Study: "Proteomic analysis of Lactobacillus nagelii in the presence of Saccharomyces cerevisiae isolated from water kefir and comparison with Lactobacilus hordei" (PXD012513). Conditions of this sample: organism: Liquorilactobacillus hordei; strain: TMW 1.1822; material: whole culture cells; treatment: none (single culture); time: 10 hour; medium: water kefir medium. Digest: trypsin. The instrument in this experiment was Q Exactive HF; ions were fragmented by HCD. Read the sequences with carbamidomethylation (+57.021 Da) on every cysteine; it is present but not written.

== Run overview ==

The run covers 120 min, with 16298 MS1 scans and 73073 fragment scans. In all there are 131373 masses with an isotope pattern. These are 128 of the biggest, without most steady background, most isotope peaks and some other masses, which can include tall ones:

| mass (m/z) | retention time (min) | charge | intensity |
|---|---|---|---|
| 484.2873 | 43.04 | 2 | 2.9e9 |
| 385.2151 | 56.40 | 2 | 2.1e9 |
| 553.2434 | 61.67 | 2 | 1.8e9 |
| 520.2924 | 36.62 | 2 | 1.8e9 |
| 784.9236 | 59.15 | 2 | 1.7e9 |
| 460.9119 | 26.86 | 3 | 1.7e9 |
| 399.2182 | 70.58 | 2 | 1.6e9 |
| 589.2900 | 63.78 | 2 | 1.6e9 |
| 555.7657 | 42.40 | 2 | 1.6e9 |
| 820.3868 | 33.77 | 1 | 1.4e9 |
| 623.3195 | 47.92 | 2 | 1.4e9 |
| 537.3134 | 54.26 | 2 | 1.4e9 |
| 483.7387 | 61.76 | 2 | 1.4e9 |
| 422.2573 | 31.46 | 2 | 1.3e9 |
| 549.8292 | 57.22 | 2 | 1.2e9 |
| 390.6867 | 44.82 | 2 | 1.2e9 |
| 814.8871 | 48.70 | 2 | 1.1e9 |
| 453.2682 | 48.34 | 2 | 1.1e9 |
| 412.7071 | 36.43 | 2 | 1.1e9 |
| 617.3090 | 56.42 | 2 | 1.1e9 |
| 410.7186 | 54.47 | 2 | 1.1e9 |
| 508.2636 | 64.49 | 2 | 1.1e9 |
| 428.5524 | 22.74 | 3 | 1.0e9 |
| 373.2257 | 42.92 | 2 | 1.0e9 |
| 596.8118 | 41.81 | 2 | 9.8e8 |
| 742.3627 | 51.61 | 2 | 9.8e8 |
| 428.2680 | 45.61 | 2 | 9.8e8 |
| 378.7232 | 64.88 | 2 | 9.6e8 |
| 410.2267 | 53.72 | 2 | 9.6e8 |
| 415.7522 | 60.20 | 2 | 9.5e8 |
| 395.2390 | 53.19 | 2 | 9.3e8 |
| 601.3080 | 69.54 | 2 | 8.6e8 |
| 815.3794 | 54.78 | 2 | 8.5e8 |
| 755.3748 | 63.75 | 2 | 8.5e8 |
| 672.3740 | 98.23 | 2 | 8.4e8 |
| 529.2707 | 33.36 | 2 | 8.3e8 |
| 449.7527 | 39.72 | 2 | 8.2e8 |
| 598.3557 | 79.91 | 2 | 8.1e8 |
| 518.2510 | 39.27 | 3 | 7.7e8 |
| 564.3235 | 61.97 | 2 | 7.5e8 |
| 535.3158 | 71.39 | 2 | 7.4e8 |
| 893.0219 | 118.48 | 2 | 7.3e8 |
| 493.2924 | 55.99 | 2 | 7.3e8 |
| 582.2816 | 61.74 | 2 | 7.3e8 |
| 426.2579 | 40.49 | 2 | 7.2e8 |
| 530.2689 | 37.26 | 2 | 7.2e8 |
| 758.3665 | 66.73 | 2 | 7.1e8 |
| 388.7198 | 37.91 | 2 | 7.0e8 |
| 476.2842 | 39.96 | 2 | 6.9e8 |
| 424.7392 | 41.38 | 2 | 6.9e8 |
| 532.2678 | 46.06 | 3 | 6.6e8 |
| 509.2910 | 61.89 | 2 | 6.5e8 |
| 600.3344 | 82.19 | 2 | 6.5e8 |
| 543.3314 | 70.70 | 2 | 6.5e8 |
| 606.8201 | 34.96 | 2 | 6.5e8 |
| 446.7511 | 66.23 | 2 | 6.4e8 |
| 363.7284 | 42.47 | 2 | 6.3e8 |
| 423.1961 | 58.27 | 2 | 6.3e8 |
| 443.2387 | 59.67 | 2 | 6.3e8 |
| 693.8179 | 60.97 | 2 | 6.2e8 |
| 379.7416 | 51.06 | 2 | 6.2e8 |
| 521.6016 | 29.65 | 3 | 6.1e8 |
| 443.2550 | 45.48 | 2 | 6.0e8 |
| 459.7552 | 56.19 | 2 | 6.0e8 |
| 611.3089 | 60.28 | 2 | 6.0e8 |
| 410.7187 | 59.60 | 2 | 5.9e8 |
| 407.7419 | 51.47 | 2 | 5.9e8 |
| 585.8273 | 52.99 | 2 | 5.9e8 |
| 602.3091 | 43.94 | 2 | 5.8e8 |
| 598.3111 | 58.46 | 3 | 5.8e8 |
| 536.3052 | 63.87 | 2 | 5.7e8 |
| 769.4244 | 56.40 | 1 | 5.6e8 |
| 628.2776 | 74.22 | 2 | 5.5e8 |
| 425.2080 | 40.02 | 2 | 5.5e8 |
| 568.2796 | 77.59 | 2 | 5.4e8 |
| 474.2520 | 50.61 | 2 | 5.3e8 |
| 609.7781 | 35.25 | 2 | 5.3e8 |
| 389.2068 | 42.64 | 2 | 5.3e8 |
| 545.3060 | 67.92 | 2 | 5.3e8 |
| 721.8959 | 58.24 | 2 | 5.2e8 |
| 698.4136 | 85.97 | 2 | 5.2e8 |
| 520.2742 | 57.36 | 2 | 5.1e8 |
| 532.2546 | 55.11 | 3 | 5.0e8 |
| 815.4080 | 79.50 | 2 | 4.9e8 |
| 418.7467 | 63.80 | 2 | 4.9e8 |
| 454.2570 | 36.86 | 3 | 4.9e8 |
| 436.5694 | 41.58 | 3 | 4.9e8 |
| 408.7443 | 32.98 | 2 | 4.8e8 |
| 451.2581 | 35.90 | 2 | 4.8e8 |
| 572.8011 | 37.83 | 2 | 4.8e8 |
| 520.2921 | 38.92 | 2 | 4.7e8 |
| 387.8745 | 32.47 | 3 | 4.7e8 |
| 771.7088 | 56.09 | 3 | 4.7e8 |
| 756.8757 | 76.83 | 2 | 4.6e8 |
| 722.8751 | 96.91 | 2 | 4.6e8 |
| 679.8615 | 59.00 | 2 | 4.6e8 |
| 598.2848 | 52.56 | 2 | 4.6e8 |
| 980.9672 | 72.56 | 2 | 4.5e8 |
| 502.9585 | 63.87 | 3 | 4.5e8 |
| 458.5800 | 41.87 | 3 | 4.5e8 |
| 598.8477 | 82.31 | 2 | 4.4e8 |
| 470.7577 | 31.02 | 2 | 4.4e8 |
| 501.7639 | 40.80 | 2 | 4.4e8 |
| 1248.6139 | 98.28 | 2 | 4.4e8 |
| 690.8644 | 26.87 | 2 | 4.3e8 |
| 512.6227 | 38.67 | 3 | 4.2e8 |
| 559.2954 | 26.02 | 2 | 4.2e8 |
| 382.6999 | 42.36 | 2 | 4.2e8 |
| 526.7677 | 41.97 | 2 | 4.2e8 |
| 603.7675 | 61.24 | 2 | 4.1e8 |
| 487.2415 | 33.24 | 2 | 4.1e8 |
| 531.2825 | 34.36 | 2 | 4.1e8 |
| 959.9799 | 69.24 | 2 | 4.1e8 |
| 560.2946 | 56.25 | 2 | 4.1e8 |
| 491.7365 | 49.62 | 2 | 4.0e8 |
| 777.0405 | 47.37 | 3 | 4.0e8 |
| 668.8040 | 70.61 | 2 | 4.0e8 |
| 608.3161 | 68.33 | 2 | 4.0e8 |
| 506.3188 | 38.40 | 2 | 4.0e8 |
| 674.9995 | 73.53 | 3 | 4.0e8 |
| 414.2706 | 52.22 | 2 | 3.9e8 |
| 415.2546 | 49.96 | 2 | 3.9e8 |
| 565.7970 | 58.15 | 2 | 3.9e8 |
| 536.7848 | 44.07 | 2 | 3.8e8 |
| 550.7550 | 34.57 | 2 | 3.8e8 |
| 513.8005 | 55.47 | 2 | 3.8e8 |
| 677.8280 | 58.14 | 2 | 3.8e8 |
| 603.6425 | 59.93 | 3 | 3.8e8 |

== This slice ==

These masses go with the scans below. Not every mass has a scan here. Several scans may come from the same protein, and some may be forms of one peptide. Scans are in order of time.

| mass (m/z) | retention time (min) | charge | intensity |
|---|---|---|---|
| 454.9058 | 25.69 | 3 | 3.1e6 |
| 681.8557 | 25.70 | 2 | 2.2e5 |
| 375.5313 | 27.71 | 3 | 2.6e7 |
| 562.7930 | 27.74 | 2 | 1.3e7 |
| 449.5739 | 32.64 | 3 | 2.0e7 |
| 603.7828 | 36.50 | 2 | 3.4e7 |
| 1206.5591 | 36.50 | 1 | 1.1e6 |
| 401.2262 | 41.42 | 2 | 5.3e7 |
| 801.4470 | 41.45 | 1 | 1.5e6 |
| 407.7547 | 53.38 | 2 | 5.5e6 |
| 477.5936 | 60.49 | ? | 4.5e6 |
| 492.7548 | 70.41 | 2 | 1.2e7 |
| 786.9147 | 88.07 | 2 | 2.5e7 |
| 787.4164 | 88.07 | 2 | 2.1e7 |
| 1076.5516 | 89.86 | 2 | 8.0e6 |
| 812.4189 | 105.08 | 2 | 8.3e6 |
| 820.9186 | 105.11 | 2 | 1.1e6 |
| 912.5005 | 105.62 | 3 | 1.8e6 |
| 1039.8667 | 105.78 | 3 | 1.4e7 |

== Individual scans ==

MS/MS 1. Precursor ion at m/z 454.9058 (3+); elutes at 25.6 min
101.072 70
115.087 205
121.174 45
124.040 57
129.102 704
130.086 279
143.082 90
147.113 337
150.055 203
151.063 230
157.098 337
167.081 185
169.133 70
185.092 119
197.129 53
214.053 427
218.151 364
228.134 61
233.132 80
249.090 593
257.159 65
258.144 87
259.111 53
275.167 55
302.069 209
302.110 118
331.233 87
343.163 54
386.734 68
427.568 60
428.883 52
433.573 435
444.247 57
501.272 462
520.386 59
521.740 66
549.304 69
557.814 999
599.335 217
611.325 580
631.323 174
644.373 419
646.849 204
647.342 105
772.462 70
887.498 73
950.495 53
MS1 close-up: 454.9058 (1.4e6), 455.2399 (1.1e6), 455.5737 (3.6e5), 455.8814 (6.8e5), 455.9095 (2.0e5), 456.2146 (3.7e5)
Labelled peaks:
147.11: y1
218.15: y2
331.23: y3
644.37: y6
772.46: y7
386.73: y7++
887.50: y8
444.25: y8++
501.27: y9++
557.81: y10++
631.32: y11++
249.09: b2
129.10: y1-H2O
130.09: y1-NH3
549.30: y10-NH3++
599.34: y11-CH4SO++
185.09: b2-CH4SO
433.57: parent-CH4SO+++
228.13: int. IN
343.16: int. IND
101.07: Q immonium
Putative peptide: TM(+15.99)INDKGQQIAK
Confidence: 99%

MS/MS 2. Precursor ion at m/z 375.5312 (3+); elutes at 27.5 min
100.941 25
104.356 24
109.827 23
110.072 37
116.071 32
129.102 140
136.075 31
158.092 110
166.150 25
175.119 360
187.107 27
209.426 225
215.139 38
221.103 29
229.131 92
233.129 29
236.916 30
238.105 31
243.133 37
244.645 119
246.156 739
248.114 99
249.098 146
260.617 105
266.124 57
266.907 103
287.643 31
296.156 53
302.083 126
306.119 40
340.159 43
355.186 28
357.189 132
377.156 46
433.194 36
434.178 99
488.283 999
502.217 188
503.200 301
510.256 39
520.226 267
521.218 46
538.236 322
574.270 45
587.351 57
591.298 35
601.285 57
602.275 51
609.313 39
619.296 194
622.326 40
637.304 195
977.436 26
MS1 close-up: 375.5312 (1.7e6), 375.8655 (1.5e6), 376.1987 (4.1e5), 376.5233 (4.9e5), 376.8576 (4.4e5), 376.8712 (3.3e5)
Labelled peaks:
175.12: y1
246.16: y2
488.28: y4
244.65: y4++
587.35: y5
266.12: b2
538.24: b6
637.30: b7
158.09: y1-NH3
229.13: y2-NH3
357.19: y3-H2O
248.11: b2-H2O
249.10: b2-NH3
306.12: b3-NH3
377.16: b4-NH3
433.19: b5-H2O
434.18: b5-NH3
520.23: b6-H2O
260.62: b6-H2O++
619.30: b7-H2O
609.31: a7
187.11: int. SV
215.14: int. IE-CO
243.13: int. IE
110.07: H immonium
Putative peptide: QHGAGSVIEAR
Confidence: 99%

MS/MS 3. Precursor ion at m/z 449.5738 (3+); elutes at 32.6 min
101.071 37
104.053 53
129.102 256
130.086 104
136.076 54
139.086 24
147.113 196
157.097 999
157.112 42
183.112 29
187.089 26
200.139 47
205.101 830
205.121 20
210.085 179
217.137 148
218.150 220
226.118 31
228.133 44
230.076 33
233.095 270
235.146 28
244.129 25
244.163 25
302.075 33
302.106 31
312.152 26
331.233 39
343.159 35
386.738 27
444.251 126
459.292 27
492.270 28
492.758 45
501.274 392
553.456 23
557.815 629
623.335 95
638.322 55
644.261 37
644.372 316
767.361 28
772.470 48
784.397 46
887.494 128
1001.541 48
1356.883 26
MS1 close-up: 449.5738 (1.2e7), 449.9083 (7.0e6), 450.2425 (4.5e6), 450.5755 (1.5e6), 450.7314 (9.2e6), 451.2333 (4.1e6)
Against scan 1, the neutral mass is about 16.00 Da lighter. Shared peaks include that scan's y3, y6, y7, y7++, y8, y8++, y9++ and y10++. Shifted by that mass, divided by the ion's charge: that scan's b2 to 233.10, y11++ to 623.34.
Labelled peaks:
147.11: y1
218.15: y2
331.23: y3
459.29: y4
644.37: y6
772.47: y7
386.74: y7++
887.49: y8
444.25: y8++
1001.54: y9
501.27: y9++
557.82: y10++
623.34: y11++
233.10: b2
129.10: y1-H2O
130.09: y1-NH3
200.14: y2-H2O
492.27: y9-H2O++
492.76: y9-NH3++
205.10: a2
228.13: int. IN
230.08: int. ND
244.13: int. DK
343.16: int. IND
101.07: Q immonium
104.05: M immonium
Putative peptide: TMINDKGQQIAK
Confidence: 99%

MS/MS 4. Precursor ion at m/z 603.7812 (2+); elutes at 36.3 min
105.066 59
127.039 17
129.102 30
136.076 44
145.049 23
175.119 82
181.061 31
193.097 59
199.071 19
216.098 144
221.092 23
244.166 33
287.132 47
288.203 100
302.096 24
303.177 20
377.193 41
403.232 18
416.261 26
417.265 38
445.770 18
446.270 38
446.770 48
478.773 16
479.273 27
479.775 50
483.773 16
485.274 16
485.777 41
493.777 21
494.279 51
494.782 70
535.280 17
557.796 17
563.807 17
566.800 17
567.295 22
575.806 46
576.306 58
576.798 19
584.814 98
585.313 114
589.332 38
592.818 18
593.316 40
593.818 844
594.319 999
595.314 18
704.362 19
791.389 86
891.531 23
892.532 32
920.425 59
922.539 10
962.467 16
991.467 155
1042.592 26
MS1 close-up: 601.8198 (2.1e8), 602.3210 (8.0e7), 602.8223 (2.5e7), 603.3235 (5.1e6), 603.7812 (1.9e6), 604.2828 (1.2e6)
Labelled peaks:
175.12: y1
288.20: y2
403.23: y3
589.33: y5
704.36: y6
791.39: y7
920.43: y8
991.47: y9
216.10: b2
287.13: b3
485.27: y4-NH3
199.07: b2-NH3
Putative peptide: SQAESDSVDIR
Confidence: 99%

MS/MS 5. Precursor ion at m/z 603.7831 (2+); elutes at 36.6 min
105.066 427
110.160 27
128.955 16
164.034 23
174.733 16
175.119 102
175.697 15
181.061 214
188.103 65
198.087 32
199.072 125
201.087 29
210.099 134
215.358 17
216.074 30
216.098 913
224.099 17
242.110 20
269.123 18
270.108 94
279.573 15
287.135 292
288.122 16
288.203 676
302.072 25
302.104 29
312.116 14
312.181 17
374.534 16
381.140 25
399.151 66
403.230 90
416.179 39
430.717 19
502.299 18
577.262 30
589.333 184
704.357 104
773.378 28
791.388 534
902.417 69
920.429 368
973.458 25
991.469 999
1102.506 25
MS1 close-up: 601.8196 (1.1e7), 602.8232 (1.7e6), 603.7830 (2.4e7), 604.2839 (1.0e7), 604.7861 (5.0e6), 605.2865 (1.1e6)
Same precursor as scan 4 and at about the same time. The peaks in common include that scan's y1, y2, y3, y5, y6, y7, y8 and y9.
Labelled peaks:
175.12: y1
288.20: y2
403.23: y3
502.30: y4
589.33: y5
704.36: y6
791.39: y7
920.43: y8
991.47: y9
216.10: b2
287.14: b3
416.18: b4
773.38: y7-H2O
902.42: y8-H2O
973.46: y9-H2O
1102.51: y10-NH3
198.09: b2-H2O
199.07: b2-NH3
269.12: b3-H2O
270.11: b3-NH3
399.15: b4-NH3
188.10: a2
201.09: int. AE
Putative peptide: SQAESDSVDIR
Confidence: 99%

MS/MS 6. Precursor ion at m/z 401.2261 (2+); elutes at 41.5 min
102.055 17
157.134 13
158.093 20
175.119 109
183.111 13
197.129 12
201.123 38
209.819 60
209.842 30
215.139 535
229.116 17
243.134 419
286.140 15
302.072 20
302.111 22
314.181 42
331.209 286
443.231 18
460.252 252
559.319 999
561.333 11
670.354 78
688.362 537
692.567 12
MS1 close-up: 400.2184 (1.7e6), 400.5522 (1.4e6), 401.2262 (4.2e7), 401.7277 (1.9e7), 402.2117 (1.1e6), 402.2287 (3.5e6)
Labelled peaks:
175.12: y1
331.21: y3
460.25: y4
559.32: y5
688.36: y6
243.13: b2
158.09: y1-NH3
314.18: y3-NH3
670.35: y6-H2O
215.14: a2
201.12: int. EV-CO
229.12: int. EV
286.14: int. VEG
102.06: E immonium
Putative peptide: IEVEGVR
Confidence: 99%

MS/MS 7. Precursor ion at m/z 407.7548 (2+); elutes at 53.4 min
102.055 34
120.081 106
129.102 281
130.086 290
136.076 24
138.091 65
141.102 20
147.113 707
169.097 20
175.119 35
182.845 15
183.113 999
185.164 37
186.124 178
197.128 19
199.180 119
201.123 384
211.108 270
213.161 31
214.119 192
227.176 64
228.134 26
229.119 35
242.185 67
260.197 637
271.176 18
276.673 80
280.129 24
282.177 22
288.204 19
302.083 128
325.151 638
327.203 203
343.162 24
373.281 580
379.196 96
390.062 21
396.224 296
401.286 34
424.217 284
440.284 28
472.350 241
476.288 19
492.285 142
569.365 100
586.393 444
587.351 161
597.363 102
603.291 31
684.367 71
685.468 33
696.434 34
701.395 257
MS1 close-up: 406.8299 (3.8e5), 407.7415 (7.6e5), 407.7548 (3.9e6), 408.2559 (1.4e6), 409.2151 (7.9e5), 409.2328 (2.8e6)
Labelled peaks:
147.11: y1
260.20: y2
373.28: y3
472.35: y4
586.39: y5
685.47: y6
229.12: b2
343.16: b3
129.10: y1-H2O
130.09: y1-NH3
242.19: y2-H2O
569.37: y5-NH3
211.11: b2-H2O
325.15: b3-H2O
424.22: b4-H2O
102.06: a1
201.12: a2
185.16: int. VI-CO
186.12: int. VN-CO
199.18: int. II-CO
213.16: int. VI
214.12: int. VN
227.18: int. II
327.20: int. NVI
440.28: int. NVII
Putative peptide: EVNVIIK
Confidence: 99%

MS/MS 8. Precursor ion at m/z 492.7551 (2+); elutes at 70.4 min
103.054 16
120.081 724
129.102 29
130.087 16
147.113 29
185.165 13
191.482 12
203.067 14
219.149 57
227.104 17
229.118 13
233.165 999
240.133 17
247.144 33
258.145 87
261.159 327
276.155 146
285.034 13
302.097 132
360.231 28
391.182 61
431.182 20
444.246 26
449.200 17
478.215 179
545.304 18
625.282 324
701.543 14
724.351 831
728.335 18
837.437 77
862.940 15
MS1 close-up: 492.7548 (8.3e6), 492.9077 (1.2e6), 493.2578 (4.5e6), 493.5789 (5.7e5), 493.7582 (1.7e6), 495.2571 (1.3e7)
Labelled peaks:
147.11: y1
276.16: y2
391.18: y3
478.22: y4
625.28: y5
724.35: y6
837.44: y7
261.16: b2
360.23: b3
129.10: y1-H2O
130.09: y1-NH3
258.15: y2-H2O
233.17: a2
203.07: int. SD
219.15: int. VF-CO
247.14: int. VF
449.20: int. VFSD
120.08: F immonium
Putative peptide: FIVFSDEK
Confidence: 99%

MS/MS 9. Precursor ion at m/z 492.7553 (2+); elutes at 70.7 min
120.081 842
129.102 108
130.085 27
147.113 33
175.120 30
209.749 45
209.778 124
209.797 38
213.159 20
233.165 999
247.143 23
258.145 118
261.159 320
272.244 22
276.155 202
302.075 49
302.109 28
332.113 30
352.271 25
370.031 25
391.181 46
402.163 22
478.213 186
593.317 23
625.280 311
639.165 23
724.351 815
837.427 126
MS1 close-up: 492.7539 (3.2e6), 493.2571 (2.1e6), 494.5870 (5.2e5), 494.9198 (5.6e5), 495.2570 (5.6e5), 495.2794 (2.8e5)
Same precursor as scan 8 and at about the same time. Recurring here: that scan's b2, y1, y2, y3, y4, y5, y6 and y7.
Labelled peaks:
147.11: y1
276.16: y2
391.18: y3
478.21: y4
625.28: y5
724.35: y6
837.43: y7
261.16: b2
129.10: y1-H2O
130.09: y1-NH3
258.15: y2-H2O
233.17: a2
213.16: int. IV
247.14: int. VF
120.08: F immonium
Putative peptide: FIVFSDEK
Confidence: 99%

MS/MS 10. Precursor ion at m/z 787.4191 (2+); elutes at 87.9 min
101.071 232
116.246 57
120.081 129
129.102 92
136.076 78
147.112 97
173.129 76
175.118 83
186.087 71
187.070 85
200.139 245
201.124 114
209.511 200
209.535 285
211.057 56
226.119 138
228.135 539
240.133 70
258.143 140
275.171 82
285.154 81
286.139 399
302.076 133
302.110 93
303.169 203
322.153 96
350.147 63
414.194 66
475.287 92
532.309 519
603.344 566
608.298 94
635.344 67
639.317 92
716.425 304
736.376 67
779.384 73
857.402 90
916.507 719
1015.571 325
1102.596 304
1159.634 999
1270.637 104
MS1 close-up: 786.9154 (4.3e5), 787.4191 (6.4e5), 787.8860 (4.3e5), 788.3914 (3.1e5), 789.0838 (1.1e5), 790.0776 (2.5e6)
Labelled peaks:
147.11: y1
275.17: y2
475.29: y4
532.31: y5
603.34: y6
716.43: y7
916.51: y9
1015.57: y10
1102.60: y11
1159.63: y12
187.07: b2
286.14: b3
414.19: b4
857.40: b9
129.10: y1-H2O
635.34: y13-H2O++
639.32: b7-H2O
258.14: a3
173.13: int. SL-CO
186.09: int. QG
200.14: int. VQ-CO
201.12: int. SL
228.14: int. VQ
285.15: int. VQG
101.07: Q immonium
Putative peptide: ADVQGSVEALAGSLQK with an M+1 precursor
Confidence: 99%

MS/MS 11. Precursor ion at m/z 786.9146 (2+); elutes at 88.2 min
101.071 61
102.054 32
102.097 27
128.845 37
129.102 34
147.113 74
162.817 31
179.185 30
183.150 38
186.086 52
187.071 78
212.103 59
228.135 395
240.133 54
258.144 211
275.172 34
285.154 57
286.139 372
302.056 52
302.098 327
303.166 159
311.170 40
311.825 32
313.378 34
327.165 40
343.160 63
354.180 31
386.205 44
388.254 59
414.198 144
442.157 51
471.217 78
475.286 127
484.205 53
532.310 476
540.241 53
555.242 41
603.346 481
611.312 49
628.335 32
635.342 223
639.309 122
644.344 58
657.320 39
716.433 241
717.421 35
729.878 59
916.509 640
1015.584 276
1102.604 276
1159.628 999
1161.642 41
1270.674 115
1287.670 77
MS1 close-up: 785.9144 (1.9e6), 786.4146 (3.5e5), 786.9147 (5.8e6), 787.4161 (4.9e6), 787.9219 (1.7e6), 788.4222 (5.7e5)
Labelled peaks:
147.11: y1
275.17: y2
388.25: y3
475.29: y4
532.31: y5
603.35: y6
716.43: y7
916.51: y9
1015.58: y10
1102.60: y11
1159.63: y12
644.34: y13++
187.07: b2
286.14: b3
414.20: b4
471.22: b5
657.32: b7
129.10: y1-H2O
1270.67: y13-NH3
635.34: y13-H2O++
540.24: b6-H2O
639.31: b7-H2O
258.14: a3
386.21: a4
186.09: int. QG
228.14: int. VQ
285.15: int. VQG
343.16: int. DVQ
101.07: Q immonium
102.05: E immonium
Putative peptide: ADVQGSVEALAGSLQK
Confidence: 99%

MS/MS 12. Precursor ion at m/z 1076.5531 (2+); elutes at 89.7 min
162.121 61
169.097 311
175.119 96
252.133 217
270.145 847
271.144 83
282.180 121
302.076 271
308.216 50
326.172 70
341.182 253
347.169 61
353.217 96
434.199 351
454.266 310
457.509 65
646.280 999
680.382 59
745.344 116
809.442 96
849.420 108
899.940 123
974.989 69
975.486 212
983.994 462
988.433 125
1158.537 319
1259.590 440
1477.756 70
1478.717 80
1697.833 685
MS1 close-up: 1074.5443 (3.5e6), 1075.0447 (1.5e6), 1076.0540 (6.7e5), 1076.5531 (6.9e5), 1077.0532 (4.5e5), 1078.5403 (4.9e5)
Labelled peaks:
175.12: y1
347.17: y3
434.20: y4
646.28: y6
745.34: y7
988.43: y9
1158.54: y11
1259.59: y12
1697.83: y16
849.42: y16++
899.94: y17++
983.99: y19++
282.18: b3
353.22: b4
454.27: b5
974.99: y19-H2O++
975.49: y19-NH3++
169.10: int. PA
252.13: int. PAT-H2O
270.15: int. PAT
326.17: int. PVE
Putative peptide: ALPATPVEITGLNEVPDSGDR with an M+1 precursor
Confidence: 99%

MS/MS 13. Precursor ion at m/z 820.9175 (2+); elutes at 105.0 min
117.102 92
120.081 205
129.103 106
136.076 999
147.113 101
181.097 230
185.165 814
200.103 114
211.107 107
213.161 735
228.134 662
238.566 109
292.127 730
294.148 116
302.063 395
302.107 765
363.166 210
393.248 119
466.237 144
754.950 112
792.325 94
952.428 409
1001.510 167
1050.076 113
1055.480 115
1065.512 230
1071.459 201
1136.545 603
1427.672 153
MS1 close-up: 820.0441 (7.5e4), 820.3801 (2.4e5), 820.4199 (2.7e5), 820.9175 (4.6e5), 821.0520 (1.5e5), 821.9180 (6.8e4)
Labelled peaks:
147.11: y1
294.15: y2
466.24: y4
952.43: y8
1065.51: y9
1136.55: y10
1427.67: y12
213.16: b2
129.10: y1-H2O
1001.51: y9-CH4SO
185.17: a2
200.10: int. QA
292.13: int. YQ
363.17: int. YQA
136.08: Y immonium
Putative peptide: VIYQAIDEIETAM(+15.99)K with an M+1 precursor
Confidence: 99%

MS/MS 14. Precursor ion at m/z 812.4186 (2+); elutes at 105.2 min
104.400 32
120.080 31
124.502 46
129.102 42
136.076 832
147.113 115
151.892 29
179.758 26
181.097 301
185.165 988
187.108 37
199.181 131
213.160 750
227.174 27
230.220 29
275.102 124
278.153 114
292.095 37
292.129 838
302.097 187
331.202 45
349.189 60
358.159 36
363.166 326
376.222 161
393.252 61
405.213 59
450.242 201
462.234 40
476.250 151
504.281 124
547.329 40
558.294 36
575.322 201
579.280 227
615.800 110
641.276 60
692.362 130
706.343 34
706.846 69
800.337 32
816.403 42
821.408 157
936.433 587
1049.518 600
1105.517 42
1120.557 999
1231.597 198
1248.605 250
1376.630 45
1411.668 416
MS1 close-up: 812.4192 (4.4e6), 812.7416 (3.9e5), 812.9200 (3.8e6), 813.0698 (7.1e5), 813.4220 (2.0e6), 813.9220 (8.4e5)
Labelled peaks:
147.11: y1
278.15: y2
349.19: y3
450.24: y4
579.28: y5
692.36: y6
821.41: y7
936.43: y8
1049.52: y9
1120.56: y10
1248.61: y11
1411.67: y12
706.34: y12++
213.16: b2
376.22: b3
504.28: b4
575.32: b5
129.10: y1-H2O
1231.60: y11-NH3
615.80: y11-H2O++
558.29: b5-NH3
185.17: a2
292.13: int. YQ
358.16: int. IDE
363.17: int. YQA
405.21: int. IYQ
476.25: int. IYQA
136.08: Y immonium
Putative peptide: VIYQAIDEIETAMK
Confidence: 99%

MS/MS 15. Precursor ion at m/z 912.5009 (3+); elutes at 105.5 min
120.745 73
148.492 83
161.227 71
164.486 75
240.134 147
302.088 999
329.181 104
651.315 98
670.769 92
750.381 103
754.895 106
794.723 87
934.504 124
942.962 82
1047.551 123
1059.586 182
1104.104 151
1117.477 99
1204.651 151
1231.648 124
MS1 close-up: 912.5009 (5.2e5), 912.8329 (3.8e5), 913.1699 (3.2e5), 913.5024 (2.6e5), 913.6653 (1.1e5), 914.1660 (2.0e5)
Labelled peaks:
651.32: y6
750.38: y7
1059.59: y10
1231.65: y12
1047.55: y20++
1104.10: y21++
329.18: b4
240.13: b3-H2O
Putative peptide: GTVASLLVQQGTLHVGDPIVVGNTFGR
Confidence: 90%

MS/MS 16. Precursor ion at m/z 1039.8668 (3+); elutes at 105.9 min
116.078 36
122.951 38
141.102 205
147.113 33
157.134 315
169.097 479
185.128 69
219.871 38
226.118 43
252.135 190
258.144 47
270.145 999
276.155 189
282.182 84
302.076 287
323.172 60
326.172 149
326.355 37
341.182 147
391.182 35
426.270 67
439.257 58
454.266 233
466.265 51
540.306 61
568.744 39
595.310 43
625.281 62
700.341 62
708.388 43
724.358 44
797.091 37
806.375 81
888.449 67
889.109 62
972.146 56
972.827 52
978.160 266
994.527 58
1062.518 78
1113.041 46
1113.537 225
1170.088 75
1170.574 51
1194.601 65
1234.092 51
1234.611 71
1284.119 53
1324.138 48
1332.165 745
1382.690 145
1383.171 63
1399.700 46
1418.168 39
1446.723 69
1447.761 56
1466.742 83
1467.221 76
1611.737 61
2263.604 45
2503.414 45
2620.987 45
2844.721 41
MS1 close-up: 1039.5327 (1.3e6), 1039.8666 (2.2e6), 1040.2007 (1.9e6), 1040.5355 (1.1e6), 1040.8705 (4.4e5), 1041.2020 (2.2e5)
Labelled peaks:
147.11: y1
276.16: y2
391.18: y3
625.28: y5
724.36: y6
1399.70: y12
700.34: y12++
1611.74: y14
806.38: y14++
1062.52: y19++
1113.04: y20++
1234.09: y22++
1332.17: y24++
1382.69: y25++
1466.74: y27++
978.16: y27+++
185.13: b2
282.18: b3
454.27: b5
258.14: y2-H2O
157.13: a2
426.27: a5
252.14: int. PAT-H2O
270.15: int. PAT
326.17: int. PVE
439.26: int. PVEI
466.27: int. PATPV
540.31: int. PVEIT
595.31: int. PATPVE
1113.54: y20++ isotope
Putative peptide: ALPATPVEITGLNEVPDSGDRFIVFSDEK with an M+1 precursor
Confidence: 99%

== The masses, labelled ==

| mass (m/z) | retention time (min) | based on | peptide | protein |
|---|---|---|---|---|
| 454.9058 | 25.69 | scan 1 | TM(+15.99)INDKGQQIAK | infB |
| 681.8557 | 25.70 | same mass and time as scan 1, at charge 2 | TM(+15.99)INDKGQQIAK | infB |
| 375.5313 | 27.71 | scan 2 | QHGAGSVIEAR | infB |
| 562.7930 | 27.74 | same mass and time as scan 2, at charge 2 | QHGAGSVIEAR | infB |
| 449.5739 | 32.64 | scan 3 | TMINDKGQQIAK | infB |
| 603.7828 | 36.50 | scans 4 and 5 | SQAESDSVDIR | infB |
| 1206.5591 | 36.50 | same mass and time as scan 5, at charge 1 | SQAESDSVDIR | infB |
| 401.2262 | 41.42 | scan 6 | IEVEGVR | infB |
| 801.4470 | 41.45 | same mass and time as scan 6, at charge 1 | IEVEGVR | infB |
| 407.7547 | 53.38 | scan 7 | EVNVIIK | infB |
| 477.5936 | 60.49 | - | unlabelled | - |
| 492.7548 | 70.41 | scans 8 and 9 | FIVFSDEK | infB |
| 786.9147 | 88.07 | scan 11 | ADVQGSVEALAGSLQK | infB |
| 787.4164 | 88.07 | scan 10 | ADVQGSVEALAGSLQK with an M+1 precursor | infB |
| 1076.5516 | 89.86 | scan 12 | ALPATPVEITGLNEVPDSGDR with an M+1 precursor | infB |
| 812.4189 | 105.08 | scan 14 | VIYQAIDEIETAMK | infB |
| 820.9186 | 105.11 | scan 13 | VIYQAIDEIETAM(+15.99)K with an M+1 precursor | infB |
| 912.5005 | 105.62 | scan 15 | GTVASLLVQQGTLHVGDPIVVGNTFGR | infB |
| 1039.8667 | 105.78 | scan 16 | ALPATPVEITGLNEVPDSGDRFIVFSDEK with an M+1 precursor | infB |

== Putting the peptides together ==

- Scans 1, 2, 3, 4, 5, 6, 7, 8, 9, 10, 11, 12, 13, 14, 15 and 16: 11 peptides of Translation initiation factor IF-2 (infB, A0A3S6QUA8, Liquorilactobacillus hordei). These scans cover residues 466-476, 482-508, 511-551, 591-620, 659-669 and 673-686 of its 791 residues.